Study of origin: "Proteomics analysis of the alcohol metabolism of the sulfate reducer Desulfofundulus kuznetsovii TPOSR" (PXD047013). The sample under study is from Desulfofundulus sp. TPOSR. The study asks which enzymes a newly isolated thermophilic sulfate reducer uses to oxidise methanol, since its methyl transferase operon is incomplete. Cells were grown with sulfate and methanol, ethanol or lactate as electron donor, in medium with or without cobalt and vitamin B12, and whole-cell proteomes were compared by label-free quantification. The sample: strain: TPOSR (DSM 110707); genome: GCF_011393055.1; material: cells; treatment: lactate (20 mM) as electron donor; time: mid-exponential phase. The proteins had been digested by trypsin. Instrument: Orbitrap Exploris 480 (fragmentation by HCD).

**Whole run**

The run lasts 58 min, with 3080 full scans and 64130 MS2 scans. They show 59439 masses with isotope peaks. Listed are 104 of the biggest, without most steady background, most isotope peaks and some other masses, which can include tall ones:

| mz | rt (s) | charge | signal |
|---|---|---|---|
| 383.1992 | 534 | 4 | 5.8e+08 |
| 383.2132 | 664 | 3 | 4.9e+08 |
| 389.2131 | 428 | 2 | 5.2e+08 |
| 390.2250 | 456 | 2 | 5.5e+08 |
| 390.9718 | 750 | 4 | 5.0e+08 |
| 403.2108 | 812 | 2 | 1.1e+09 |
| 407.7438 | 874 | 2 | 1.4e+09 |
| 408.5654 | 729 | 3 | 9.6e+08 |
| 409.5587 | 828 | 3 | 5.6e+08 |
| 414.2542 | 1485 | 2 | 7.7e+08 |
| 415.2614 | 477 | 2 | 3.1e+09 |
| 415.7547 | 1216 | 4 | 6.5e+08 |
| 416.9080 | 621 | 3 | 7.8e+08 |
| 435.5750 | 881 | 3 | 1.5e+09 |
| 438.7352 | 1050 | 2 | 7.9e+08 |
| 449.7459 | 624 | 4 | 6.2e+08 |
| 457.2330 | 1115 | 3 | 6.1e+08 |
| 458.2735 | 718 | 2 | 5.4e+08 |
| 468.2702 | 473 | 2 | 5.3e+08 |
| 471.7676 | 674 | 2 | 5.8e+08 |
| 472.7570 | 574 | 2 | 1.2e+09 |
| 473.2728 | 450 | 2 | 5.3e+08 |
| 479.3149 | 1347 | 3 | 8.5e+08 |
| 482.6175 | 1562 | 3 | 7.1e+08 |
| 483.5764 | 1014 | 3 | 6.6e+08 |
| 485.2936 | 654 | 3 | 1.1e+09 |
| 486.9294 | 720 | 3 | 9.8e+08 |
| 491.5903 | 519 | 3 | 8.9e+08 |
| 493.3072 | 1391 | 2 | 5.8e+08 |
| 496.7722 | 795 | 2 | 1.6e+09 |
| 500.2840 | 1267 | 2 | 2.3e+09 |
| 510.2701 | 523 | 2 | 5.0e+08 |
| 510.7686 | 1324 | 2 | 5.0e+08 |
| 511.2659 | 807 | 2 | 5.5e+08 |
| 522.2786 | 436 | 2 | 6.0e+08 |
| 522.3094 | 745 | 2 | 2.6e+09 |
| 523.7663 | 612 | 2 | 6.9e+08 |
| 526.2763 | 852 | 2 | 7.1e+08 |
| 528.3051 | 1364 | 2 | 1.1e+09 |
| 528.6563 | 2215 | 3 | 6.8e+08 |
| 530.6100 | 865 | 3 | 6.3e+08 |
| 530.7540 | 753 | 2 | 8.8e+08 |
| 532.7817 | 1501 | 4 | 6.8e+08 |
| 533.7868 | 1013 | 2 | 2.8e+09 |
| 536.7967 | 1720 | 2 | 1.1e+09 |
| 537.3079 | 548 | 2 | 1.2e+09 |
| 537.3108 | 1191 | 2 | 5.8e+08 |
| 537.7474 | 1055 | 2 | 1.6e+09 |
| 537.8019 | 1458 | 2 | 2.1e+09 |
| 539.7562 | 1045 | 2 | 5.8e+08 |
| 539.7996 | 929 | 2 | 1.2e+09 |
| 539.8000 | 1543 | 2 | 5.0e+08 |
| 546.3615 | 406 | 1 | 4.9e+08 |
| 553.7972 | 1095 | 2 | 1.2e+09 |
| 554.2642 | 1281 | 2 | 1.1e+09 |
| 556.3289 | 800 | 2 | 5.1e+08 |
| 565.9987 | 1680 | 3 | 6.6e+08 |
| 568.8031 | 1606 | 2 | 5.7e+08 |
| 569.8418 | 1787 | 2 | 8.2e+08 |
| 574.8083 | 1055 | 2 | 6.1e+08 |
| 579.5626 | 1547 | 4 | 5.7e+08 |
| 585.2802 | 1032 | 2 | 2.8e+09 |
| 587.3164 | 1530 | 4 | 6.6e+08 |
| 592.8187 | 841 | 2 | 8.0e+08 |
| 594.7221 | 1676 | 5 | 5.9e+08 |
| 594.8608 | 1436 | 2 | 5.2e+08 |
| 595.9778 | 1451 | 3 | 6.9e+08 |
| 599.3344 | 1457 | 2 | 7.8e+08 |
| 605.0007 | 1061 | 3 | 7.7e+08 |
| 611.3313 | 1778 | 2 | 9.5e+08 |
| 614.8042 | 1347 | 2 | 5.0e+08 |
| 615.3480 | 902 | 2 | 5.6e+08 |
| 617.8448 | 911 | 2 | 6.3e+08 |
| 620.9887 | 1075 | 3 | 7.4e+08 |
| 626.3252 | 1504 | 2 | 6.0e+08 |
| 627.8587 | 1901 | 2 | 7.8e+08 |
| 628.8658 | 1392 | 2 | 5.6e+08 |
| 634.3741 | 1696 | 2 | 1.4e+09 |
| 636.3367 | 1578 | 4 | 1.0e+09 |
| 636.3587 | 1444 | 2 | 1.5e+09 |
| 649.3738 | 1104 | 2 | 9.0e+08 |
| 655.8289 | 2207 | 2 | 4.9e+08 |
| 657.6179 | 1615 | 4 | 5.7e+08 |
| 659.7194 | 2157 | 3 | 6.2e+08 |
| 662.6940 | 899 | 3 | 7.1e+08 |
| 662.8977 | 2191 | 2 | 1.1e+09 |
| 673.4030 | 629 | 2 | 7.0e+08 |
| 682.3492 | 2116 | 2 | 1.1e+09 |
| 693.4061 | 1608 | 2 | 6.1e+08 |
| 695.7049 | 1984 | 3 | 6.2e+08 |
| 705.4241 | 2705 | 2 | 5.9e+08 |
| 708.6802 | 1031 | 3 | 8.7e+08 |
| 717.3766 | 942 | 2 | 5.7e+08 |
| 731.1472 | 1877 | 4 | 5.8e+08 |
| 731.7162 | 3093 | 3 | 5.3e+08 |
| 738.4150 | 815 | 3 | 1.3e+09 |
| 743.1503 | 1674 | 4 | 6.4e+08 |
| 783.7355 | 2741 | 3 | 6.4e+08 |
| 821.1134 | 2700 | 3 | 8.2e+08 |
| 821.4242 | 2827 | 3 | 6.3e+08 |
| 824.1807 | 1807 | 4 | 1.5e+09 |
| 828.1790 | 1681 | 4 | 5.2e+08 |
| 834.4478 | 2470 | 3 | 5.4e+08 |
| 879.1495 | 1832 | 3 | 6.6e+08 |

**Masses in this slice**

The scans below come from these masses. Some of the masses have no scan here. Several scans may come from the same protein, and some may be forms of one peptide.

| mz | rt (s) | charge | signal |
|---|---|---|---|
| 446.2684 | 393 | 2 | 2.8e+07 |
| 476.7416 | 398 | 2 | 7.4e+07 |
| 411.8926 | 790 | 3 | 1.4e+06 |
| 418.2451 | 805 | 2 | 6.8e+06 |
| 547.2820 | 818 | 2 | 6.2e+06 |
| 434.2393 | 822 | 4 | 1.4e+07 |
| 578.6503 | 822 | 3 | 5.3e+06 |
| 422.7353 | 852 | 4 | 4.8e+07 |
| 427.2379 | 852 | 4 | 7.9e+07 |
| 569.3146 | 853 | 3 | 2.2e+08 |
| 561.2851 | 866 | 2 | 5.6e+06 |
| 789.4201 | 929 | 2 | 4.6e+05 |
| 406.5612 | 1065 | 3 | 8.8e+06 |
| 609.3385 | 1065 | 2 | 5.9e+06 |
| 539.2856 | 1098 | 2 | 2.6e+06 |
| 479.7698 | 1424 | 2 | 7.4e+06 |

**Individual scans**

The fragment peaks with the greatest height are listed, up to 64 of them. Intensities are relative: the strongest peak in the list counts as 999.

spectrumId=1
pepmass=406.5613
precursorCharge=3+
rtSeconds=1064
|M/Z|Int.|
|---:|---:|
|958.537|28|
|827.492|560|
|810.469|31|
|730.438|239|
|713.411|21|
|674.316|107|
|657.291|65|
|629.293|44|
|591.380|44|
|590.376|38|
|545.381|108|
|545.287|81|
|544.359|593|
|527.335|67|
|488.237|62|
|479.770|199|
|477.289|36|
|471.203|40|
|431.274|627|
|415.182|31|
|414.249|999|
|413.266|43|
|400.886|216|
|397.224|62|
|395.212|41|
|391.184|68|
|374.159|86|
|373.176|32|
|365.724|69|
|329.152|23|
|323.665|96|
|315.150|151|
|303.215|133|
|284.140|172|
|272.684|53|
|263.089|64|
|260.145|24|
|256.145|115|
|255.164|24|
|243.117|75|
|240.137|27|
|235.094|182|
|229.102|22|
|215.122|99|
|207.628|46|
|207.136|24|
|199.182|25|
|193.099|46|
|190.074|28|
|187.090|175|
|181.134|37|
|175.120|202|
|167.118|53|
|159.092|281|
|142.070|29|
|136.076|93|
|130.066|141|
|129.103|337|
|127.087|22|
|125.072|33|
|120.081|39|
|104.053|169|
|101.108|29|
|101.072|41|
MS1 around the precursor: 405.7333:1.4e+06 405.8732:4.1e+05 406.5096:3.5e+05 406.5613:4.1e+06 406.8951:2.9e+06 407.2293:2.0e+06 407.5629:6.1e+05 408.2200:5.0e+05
Fragment ions: {"y1 +R": 175.12, "y2 +K": 303.22, "y3 +Q": 431.27, "y4 +L": 544.36, "y4^2+": 272.68, "y5 +W": 730.44, "y5^2+": 365.72, "y6 +P": 827.49, "y6^2+": 414.25, "y7 +M": 958.54, "y7^2+": 479.77, "y8^2+ +M": 545.29, "b2 +KM": 260.15, "b3 +M": 391.18, "b4 +P": 488.24, "b5 +W": 674.32, "y3-18": 413.27, "y3-17^2+": 207.63, "y4-17": 527.34, "y5-17": 713.41, "y6-17": 810.47, "b2-17": 243.12, "b3-18": 373.18, "b3-17": 374.16, "b3-18^2+": 187.09, "b5-17": 657.29, "b5-17^2+": 329.15, "a1": 101.11, "precursor-17^3+": 400.89, "internal-MP": 229.10, "internal-MM-28": 235.09, "internal-PW-28": 256.15, "internal-MM": 263.09, "internal-PW": 284.14, "internal-PWL": 397.22, "internal-MPW": 415.18, "imm(Q)": 101.07, "imm(M)": 104.05, "imm(W)": 159.09}
Peptide candidates: {"KMMPWLQKR": 0.99}

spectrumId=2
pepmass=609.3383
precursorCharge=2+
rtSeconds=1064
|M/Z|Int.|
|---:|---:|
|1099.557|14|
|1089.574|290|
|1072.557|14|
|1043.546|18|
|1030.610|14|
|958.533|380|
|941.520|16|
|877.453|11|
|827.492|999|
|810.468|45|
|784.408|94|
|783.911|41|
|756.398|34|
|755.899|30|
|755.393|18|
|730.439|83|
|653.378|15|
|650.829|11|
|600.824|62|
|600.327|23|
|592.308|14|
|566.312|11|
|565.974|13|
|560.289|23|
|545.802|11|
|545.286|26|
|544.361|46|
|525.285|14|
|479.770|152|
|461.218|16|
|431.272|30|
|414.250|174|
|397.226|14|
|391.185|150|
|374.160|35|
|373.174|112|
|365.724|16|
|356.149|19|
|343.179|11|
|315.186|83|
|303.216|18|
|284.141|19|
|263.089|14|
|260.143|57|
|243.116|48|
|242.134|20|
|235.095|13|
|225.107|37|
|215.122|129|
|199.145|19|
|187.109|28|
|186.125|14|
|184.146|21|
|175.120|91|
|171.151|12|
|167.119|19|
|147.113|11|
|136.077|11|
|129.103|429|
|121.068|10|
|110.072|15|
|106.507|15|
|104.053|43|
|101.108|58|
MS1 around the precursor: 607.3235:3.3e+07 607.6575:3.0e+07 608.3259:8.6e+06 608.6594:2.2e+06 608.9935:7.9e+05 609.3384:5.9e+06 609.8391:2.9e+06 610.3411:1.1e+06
The same neutral mass as scan 1, at another charge and at about the same time. Recurring here: that scan's y4, y5, y5^2+, y6, y6^2+, y7, y7^2+ and y8^2+.
Fragment ions: {"y1 +R": 175.12, "y2 +K": 303.22, "y3 +Q": 431.27, "y4 +L": 544.36, "y5 +W": 730.44, "y5^2+": 365.72, "y6 +P": 827.49, "y6^2+": 414.25, "y7 +M": 958.53, "y7^2+": 479.77, "y8 +M": 1089.57, "y8^2+": 545.29, "b2 +KM": 260.14, "b3 +M": 391.19, "y6-17": 810.47, "b2-18": 242.13, "b2-17": 243.12, "b3-18": 373.17, "b3-17": 374.16, "a1": 101.11, "precursor-18^2+": 600.33, "precursor-17^2+": 600.82, "internal-MM-28": 235.10, "internal-MM": 263.09, "internal-PW": 284.14, "internal-PWL": 397.23, "internal-PWLQ": 525.29, "internal-PWLQK": 653.38, "imm(M)": 104.05}
Peptide candidates: {"KMMPWLQKR": 0.99}

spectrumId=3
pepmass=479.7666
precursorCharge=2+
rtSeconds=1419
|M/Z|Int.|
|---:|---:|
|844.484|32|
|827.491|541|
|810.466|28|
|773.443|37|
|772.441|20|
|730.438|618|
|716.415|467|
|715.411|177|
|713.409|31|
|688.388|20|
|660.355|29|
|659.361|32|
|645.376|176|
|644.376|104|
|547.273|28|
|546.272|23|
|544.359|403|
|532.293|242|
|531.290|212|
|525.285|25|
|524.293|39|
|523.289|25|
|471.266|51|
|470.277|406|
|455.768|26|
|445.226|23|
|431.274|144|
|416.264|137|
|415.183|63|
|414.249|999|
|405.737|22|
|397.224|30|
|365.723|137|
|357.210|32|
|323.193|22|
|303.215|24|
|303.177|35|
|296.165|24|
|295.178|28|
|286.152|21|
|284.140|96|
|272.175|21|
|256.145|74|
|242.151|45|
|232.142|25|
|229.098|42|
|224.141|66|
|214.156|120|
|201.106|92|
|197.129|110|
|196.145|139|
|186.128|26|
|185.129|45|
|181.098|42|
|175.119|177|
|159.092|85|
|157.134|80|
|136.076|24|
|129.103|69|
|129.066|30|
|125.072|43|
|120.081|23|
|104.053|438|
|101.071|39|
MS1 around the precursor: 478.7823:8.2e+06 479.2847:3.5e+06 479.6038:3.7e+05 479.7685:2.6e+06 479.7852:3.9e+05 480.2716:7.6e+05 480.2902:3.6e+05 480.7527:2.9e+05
Relative to scan 2, this peptide measures about 259.14 Da lighter. Shared peaks include that scan's y1, y2, y3, y4, y5, y5^2+, y6 and y6^2+.
Fragment ions: {"y1 +R": 175.12, "y2 +K": 303.22, "y3 +Q": 431.27, "y4 +L": 544.36, "y5 +W": 730.44, "y5^2+": 365.72, "y6 +P": 827.49, "y6^2+": 414.25, "b3 +MPW": 415.18, "y5-17": 713.41, "y5-17^2+": 357.21, "y6-17": 810.47, "y6-17^2+": 405.74, "a2": 201.11, "internal-LQ-28": 214.16, "internal-LQ": 242.15, "internal-PW-28": 256.15, "internal-PW": 284.14, "internal-PWL": 397.22, "internal-PWLQ": 525.29, "imm(Q)": 101.07, "imm(M)": 104.05, "imm(W)": 159.09}
Peptide candidates: {"MPWLQKR": 0.90}

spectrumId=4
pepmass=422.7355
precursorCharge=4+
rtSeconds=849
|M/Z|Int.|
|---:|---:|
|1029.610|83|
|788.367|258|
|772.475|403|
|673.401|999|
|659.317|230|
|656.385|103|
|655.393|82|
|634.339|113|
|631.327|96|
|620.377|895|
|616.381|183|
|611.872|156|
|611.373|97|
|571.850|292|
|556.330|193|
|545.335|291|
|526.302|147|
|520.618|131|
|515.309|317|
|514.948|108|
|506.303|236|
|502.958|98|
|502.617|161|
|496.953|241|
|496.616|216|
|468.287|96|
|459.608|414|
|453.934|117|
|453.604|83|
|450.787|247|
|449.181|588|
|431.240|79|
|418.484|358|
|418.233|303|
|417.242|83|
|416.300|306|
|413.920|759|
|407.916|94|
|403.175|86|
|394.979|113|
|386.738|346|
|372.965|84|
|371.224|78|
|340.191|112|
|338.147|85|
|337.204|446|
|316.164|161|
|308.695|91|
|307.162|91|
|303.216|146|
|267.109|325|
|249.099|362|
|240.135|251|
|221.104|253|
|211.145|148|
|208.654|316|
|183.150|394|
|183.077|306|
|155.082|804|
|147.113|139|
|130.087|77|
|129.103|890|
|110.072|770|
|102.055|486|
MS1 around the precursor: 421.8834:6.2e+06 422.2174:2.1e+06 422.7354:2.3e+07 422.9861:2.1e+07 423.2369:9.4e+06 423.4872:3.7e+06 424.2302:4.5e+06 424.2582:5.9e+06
Fragment ions: {"y1 +K": 147.11, "y2 +R": 303.22, "y3 +L": 416.30, "y3^2+": 208.65, "y5 +AE": 616.38, "y5^2+": 308.70, "y6 +G": 673.40, "y6^2+": 337.20, "y7 +V": 772.48, "y7^2+": 386.74, "y8^2+ +K": 450.79, "y9 +E": 1029.61, "y9^2+": 515.31, "y10^2+ +I": 571.85, "y11^2+ +P": 620.38, "y11^3+": 413.92, "y12^3+ +H": 459.61, "y13^3+ +E[-18.0106]": 496.62, "b4": 449.18, "b6 +PI": 659.32, "b7 +E": 788.37, "y1-18": 129.10, "y1-17": 130.09, "y6-18": 655.39, "y9-18^2+": 506.30, "y11-18^2+": 611.37, "y11-17^2+": 611.87, "b2-18": 183.08, "a1": 102.06, "a6": 631.33, "precursor-18^4+": 418.23, "precursor-17^4+": 418.48, "internal-PI-28": 183.15, "internal-PI": 211.15, "internal-E[-18.0106]H-28": 221.10, "internal-E[-18.0106]H": 249.10, "internal-PIE": 340.19, "internal-PIEK": 468.29, "imm(H)": 110.07, "y13^3+ 13C": 496.95}
Peptide candidates: {"EAE[-18.0106]HPIEKVGAELRK": 0.50, "E[-18.0106]AEHPIEKVGAELRK": 0.35}

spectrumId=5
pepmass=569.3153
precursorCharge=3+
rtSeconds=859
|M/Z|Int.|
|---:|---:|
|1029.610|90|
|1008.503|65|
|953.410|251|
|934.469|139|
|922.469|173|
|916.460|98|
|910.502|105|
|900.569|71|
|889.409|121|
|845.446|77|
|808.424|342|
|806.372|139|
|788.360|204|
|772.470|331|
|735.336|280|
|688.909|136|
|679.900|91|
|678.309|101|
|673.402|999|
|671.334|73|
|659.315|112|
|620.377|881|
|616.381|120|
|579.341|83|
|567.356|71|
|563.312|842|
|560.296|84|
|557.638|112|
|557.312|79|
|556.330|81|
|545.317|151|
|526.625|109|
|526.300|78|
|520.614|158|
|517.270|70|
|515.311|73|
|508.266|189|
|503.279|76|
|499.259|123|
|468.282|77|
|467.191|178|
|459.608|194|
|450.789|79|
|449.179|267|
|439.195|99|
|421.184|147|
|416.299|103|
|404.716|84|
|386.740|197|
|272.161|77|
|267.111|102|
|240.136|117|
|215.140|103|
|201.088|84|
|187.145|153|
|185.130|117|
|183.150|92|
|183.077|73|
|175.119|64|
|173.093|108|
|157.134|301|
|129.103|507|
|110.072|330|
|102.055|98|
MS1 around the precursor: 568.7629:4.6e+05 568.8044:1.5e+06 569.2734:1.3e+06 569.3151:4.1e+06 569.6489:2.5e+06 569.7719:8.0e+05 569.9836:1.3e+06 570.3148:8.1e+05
Fragment ions: {"y3 +LRK": 416.30, "y5 +AE": 616.38, "y6 +G": 673.40, "y7 +V": 772.47, "y7^2+": 386.74, "y8 +K": 900.57, "y8^2+": 450.79, "y9 +E": 1029.61, "y9^2+": 515.31, "y11^2+ +PI": 620.38, "y12^2+ +H": 688.91, "y12^3+": 459.61, "y14^3+ +AE": 526.30, "b2 +EA": 201.09, "b4 +EH": 467.19, "b7 +PIE": 806.37, "b8 +K": 934.47, "b9^2+ +V": 517.27, "y1-18": 129.10, "y12-18^2+": 679.90, "b2-18": 183.08, "b4-18": 449.18, "b6-18": 659.32, "b7-18": 788.36, "b8-18": 916.46, "b9-18^2+": 508.27, "a1": 102.06, "a2": 173.09, "a4": 439.20, "precursor-18^3+": 563.31, "internal-EH": 267.11, "internal-PIEK": 468.28, "internal-PIEKV": 567.36, "imm(H)": 110.07}
Peptide candidates: {"EAEHPIEKVGAELRK": 0.99}

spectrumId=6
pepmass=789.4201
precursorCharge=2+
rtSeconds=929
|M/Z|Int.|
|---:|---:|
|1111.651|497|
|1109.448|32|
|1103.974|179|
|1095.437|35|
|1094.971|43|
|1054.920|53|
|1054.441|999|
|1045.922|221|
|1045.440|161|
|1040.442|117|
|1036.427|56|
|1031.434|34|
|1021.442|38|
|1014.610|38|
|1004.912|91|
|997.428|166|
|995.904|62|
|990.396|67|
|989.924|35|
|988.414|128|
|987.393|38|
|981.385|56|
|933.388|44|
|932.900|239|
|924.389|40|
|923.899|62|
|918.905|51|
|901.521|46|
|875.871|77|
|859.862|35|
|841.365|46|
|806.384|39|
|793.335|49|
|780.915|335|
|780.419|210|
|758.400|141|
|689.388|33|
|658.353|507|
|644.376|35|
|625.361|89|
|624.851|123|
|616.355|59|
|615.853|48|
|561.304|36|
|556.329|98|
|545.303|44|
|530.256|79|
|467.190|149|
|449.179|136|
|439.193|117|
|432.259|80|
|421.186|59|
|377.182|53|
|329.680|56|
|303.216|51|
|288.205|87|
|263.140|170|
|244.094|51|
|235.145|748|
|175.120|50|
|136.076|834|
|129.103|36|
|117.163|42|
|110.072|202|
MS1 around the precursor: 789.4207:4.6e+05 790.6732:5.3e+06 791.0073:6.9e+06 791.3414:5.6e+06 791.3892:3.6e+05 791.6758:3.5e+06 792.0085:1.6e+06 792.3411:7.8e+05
Compared with scan 5, this peptide measures about 128.10 Da lighter. Shared peaks include scan 5's b4. Moved by the same mass, divided by the ion's charge: that scan's y3 to 288.21 (y2 here), y6 to 545.30 (y5 here), y7 to 644.38 (y6 here), y9 to 901.52 (y8 here), y11^2+ to 556.33 (y10^2+ here).
Fragment ions: {"y1 +R": 175.12, "y2 +L": 288.21, "y5 +GAE": 545.30, "y6 +V": 644.38, "y8 +EK": 901.52, "y9 +I": 1014.61, "y10 +P": 1111.65, "y10^2+": 556.33, "y12^2+ +EH": 689.39, "b4": 467.19, "y11-18^2+": 615.85, "y11-17^2+": 616.36, "b4-18": 449.18, "a4": 439.19, "precursor-18^2+": 780.42, "precursor-17^2+": 780.92, "imm(H)": 110.07}
Peptide candidates: {"EAEHPIEKVGAELR": 0.99}

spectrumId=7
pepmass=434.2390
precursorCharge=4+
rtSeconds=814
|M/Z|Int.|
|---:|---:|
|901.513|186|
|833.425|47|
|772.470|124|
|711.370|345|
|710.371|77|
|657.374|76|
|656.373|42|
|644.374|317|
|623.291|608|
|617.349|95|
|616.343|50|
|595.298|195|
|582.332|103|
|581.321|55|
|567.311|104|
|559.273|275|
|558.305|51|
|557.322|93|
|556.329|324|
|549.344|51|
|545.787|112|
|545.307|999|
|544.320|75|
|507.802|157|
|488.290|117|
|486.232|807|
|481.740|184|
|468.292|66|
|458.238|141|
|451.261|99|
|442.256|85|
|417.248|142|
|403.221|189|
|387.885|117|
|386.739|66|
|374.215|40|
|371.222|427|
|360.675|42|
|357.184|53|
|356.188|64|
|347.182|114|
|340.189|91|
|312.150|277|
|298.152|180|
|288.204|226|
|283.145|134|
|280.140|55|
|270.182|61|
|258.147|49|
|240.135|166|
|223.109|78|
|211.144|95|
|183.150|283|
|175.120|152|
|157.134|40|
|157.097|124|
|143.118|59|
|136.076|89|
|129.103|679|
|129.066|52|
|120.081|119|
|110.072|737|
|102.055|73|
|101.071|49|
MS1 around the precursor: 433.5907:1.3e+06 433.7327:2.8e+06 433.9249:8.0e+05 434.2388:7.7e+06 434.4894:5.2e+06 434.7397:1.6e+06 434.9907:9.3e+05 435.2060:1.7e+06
Compared with scan 6, this peptide measures about 156.10 Da heavier. The peaks in common include scan 6's y1, y2, y5, y6, y8 and y10^2+. Shifted by that mass: scan 6's b4 to 623.29 (b5 here).
Fragment ions: {"y1 +R": 175.12, "y2 +L": 288.20, "y3 +E": 417.25, "y4 +A": 488.29, "y5 +G": 545.31, "y6 +V": 644.37, "y7 +K": 772.47, "y7^2+": 386.74, "y8 +E": 901.51, "y8^2+": 451.26, "y9^2+ +I": 507.80, "y10^2+ +P": 556.33, "y10^3+": 371.22, "b4": 486.23, "b5 +H": 623.29, "b5^2+": 312.15, "b6^2+ +P": 360.68, "b7 +I": 833.43, "b8^2+ +E": 481.74, "b9^2+ +K": 545.79, "y8-18^2+": 442.26, "y11-17^2+": 616.34, "a4": 458.24, "a5": 595.30, "internal-GA-28": 101.07, "internal-GA": 129.07, "internal-VG-28": 129.10, "internal-VG": 157.10, "internal-PI-28": 183.15, "internal-PI": 211.14, "internal-EK-18": 240.14, "internal-EK": 258.15, "internal-PIE": 340.19, "imm(E)": 102.06, "imm(H)": 110.07}
Peptide candidates: {"REAEHPIEKVGAELR": 0.99}

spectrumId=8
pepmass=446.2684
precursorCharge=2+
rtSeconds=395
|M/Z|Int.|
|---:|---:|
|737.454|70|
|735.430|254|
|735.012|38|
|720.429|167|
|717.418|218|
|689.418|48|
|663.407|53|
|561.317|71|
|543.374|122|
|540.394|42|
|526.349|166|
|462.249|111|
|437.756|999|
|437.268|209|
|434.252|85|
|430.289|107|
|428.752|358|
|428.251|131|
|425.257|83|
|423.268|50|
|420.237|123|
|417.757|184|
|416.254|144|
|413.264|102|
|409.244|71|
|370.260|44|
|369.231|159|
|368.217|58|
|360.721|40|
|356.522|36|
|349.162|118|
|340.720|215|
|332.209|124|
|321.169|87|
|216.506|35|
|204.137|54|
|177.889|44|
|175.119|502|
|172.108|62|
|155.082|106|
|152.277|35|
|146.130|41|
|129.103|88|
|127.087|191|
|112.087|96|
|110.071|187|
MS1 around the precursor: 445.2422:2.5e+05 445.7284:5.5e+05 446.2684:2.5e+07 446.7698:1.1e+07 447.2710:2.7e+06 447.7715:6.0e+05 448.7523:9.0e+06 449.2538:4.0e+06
Fragment ions: {"y1 +R": 175.12, "y3 +VR": 430.29, "y4 +I": 543.37, "y5^2+ +H": 340.72, "y6 +G": 737.45, "y6^2+": 369.23, "y7^2+ +P": 417.76, "b2 +GP": 155.08, "b4 +GH": 349.16, "b5 +I": 462.25, "b6 +V": 561.32, "b7 +R": 717.42, "y3-17": 413.26, "y4-17": 526.35, "y5-17": 663.41, "y5-17^2+": 332.21, "y6-17": 720.43, "y6-17^2+": 360.72, "y7-17^2+": 409.24, "a2": 127.09, "a4": 321.17, "a5": 434.25, "a7": 689.42, "precursor-17^2+": 437.76, "imm(H)": 110.07, "imm(R-17)": 112.09}
Peptide candidates: {"GPGHIVRR": 0.99}

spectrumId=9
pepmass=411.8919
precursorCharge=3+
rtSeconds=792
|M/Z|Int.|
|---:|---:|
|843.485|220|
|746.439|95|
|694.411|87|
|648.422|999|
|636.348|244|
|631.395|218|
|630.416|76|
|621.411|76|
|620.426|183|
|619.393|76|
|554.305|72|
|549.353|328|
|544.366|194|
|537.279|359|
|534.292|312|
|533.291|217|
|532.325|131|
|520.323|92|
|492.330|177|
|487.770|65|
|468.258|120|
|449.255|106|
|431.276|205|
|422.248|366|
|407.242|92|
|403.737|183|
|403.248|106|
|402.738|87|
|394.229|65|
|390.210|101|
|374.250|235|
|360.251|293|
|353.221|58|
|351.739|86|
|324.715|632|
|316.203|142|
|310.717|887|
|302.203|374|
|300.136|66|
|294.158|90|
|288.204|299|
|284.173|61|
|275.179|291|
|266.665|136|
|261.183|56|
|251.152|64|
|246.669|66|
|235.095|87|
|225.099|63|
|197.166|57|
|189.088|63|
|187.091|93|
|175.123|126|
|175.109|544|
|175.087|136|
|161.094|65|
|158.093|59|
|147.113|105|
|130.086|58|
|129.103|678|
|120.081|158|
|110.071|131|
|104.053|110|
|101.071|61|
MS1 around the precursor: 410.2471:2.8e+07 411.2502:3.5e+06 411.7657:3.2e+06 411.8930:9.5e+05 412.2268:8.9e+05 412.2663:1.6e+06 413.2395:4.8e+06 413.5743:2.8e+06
Fragment ions: {"y1 +R": 175.12, "y3 +QK": 431.28, "y4 +L": 544.37, "y5 +W[+15.9949]": 746.44, "y6 +P": 843.49, "y6^2+": 422.25, "y7^2+ +M": 487.77, "y1-17": 158.09, "b3-18^2+": 187.09, "imm(Q)": 101.07, "imm(M)": 104.05}
Peptide candidates: {"KMMPW[+15.9949]LQKR": 0.40}

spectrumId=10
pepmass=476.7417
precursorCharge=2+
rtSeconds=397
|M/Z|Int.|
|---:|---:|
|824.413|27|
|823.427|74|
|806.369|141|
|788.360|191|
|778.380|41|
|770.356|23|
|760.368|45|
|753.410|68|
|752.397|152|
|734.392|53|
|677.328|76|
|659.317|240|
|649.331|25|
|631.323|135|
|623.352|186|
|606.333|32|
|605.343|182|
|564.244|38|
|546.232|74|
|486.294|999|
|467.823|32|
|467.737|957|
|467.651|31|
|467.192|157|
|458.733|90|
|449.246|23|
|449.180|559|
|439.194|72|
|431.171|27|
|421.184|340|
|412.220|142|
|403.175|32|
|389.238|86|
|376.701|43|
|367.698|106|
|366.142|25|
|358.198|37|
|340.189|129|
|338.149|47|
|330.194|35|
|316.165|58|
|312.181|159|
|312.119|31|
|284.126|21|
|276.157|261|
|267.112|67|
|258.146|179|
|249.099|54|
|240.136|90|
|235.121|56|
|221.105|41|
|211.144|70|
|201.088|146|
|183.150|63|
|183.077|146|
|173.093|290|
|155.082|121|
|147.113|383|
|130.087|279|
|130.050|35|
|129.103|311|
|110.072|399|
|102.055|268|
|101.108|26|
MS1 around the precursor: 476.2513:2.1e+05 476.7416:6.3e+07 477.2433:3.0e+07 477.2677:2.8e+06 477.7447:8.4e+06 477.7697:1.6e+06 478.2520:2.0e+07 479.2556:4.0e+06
Relative to scan 6, this peptide measures about 625.36 Da lighter. Shared peaks include that scan's b4. Shifted by that mass, divided by the ion's charge: scan 6's y8 to 276.16 (y2 here), y10 to 486.29 (y4 here), y12^2+ to 376.70 (y6^2+ here).
Fragment ions: {"y1 +K": 147.11, "y2 +E": 276.16, "y3 +I": 389.24, "y4 +P": 486.29, "y5 +H": 623.35, "y5^2+": 312.18, "y6 +E": 752.40, "y6^2+": 376.70, "y7 +A": 823.43, "y7^2+": 412.22, "b2 +EA": 201.09, "b4 +EH": 467.19, "b5 +P": 564.24, "b6 +I": 677.33, "b7 +E": 806.37, "y1-18": 129.10, "y1-17": 130.09, "y2-18": 258.15, "y5-18": 605.34, "y6-18": 734.39, "y6-18^2+": 367.70, "b2-18": 183.08, "b3-18": 312.12, "b4-18": 449.18, "b5-18": 546.23, "b6-18": 659.32, "b7-18": 788.36, "a1": 102.06, "a2": 173.09, "a4": 439.19, "a6": 649.33, "a7": 778.38, "precursor-18^2+": 467.74, "internal-PI-28": 183.15, "internal-PI": 211.14, "internal-HP": 235.12, "internal-EH-18": 249.10, "internal-EH": 267.11, "internal-AEH": 338.15, "internal-PIE": 340.19, "imm(K)": 101.11, "imm(H)": 110.07}
Peptide candidates: {"EAEHPIEK": 0.99}

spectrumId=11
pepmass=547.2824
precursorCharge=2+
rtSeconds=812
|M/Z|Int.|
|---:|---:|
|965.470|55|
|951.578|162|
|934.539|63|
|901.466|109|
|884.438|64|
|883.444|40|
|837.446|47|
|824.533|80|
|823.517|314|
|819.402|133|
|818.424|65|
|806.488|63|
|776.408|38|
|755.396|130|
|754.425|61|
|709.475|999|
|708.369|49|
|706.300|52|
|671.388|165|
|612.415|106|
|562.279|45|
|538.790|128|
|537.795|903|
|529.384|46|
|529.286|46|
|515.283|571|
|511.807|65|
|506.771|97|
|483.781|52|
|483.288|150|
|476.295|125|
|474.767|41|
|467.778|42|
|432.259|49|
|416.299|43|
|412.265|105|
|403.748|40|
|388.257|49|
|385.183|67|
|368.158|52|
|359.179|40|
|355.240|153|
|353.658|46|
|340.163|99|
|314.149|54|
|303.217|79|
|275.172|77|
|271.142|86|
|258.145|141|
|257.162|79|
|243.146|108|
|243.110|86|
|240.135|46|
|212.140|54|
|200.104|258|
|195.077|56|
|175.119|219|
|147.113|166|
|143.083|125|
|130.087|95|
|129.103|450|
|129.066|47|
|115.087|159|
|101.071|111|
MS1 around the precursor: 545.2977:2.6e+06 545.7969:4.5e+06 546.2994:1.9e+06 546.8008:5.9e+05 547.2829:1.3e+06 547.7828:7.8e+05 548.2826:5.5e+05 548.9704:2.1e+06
Fragment ions: {"y1 +K": 147.11, "y2 +Q": 275.17, "y3 +L": 388.26, "y5 +PW": 671.39, "y6 +M[+15.9949]": 818.42, "y7 +M[+15.9949]": 965.47, "b5": 706.30, "b5^2+": 353.66, "b6 +L": 819.40, "y1-18": 129.10, "y1-17": 130.09, "y2-18": 257.16, "y2-17": 258.15, "y6-64": 754.43, "y7-64": 901.47, "b2-64": 212.14, "b6-64": 755.40, "precursor-64^2+": 515.28, "imm(Q)": 101.07}
Peptide candidates: {"KM[+15.9949]M[+15.9949]PWLQK": 0.90}

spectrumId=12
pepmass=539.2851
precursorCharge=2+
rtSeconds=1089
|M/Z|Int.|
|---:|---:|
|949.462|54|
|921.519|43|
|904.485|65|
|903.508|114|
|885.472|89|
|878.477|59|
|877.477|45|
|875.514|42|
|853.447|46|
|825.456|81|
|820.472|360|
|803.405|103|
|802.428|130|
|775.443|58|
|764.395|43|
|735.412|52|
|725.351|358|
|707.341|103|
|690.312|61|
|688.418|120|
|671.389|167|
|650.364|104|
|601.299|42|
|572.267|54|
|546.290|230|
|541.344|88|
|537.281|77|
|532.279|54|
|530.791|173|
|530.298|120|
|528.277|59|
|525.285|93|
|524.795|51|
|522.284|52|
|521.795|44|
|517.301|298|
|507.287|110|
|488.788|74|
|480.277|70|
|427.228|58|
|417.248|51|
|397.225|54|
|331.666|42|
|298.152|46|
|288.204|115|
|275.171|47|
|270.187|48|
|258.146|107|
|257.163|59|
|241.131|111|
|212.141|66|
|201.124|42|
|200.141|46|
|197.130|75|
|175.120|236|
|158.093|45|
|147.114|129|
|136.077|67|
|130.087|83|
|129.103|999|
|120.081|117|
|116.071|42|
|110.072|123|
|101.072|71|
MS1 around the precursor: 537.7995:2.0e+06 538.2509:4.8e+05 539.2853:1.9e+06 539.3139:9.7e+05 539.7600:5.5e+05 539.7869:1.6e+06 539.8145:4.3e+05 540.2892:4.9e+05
Against scan 11, the neutral mass is about 15.99 Da lighter. Shared peaks include that scan's y1, y2 and y5. Shifted by that mass: that scan's b5 to 690.31, b6 to 803.41, y6 to 802.43, y7 to 949.46.
Fragment ions: {"y1 +K": 147.11, "y2 +Q": 275.17, "y5 +PWL": 671.39, "y6 +M": 802.43, "y7 +M[+15.9949]": 949.46, "b5": 690.31, "b6 +L": 803.41, "y1-18": 129.10, "y1-17": 130.09, "y2-18": 257.16, "y2-17": 258.15, "y7-64": 885.47, "b2-64": 212.14, "precursor-64^2+": 507.29, "imm(Q)": 101.07}
Peptide candidates: {"KM[+15.9949]MPWLQK": 0.85, "KMM[+15.9949]PWLQK": 0.05}

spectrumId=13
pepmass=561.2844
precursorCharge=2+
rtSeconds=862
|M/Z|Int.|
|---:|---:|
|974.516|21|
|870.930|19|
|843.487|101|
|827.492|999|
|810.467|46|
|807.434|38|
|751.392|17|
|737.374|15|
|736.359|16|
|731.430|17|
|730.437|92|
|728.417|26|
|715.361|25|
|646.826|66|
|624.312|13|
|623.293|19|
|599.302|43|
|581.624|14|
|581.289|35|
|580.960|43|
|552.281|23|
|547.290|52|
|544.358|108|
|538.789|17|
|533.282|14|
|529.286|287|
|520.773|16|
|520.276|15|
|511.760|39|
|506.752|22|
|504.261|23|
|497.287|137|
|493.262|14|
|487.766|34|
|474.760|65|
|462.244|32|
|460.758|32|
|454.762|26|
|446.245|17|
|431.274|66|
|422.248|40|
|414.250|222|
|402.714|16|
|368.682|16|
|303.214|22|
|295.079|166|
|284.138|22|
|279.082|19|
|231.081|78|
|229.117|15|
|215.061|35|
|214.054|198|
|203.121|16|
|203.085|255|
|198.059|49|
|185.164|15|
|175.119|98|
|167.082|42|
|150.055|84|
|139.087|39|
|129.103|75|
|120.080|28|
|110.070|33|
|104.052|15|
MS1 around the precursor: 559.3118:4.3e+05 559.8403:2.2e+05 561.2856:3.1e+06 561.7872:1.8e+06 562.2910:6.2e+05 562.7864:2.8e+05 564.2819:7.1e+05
Compared with scan 2, the neutral mass is about 96.11 Da lighter. Recurring here: scan 2's y1, y2, y3, y4, y5, y6 and y6^2+. Shifted by that mass: that scan's b3 to 295.08 (b2 here).
Fragment ions: {"y1 +R": 175.12, "y2 +K": 303.21, "y3 +Q": 431.27, "y4 +L": 544.36, "y5 +W": 730.44, "y6 +P": 827.49, "y6^2+": 414.25, "y7^2+ +M[+15.9949]": 487.77, "b2 +M[+15.9949]M[+15.9949]": 295.08, "y6-17": 810.47, "b2-64": 231.08, "precursor-64^2+": 529.29, "precursor-18^2+": 552.28, "internal-PW": 284.14, "imm(M)": 104.05}
Peptide candidates: {"M[+15.9949]M[+15.9949]PWLQKR": 0.99}

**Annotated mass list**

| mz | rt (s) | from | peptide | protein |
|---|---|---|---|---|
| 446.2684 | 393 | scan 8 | GPGHIVRR | ilvC |
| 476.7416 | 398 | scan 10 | EAEHPIEK | ilvC |
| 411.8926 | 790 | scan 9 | KMMPW[+15.9949]LQKR (only a guess) | ilvC, if the peptide is right |
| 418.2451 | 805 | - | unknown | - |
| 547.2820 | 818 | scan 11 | KM[+15.9949]M[+15.9949]PWLQK | ilvC |
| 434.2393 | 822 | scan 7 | REAEHPIEKVGAELR | ilvC |
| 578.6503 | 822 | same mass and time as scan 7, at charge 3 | REAEHPIEKVGAELR | ilvC |
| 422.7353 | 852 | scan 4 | EAE[-18.0106]HPIEKVGAELRK (site uncertain) | ilvC |
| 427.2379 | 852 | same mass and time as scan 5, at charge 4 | EAEHPIEKVGAELRK | ilvC |
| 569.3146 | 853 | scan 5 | EAEHPIEKVGAELRK | ilvC |
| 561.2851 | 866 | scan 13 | M[+15.9949]M[+15.9949]PWLQKR | ilvC |
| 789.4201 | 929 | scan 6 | EAEHPIEKVGAELR | ilvC |
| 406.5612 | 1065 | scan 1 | KMMPWLQKR | ilvC |
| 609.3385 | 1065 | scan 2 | KMMPWLQKR | ilvC |
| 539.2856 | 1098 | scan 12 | KM[+15.9949]MPWLQK (site uncertain) | ilvC |
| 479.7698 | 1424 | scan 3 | MPWLQKR | ilvC |

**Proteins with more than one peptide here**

- Scans 1, 2, 3, 4, 5, 6, 7, 8, 10, 11, 12 and 13: 9 peptides of Ketol-acid reductoisomerase (NADP(+)) (ilvC, A0A1M6E5V0, Desulfofundulus thermosubterraneus). These scans cover residues 132-139 and 308-331 of its 331 residues. Scan 9 may belong here too.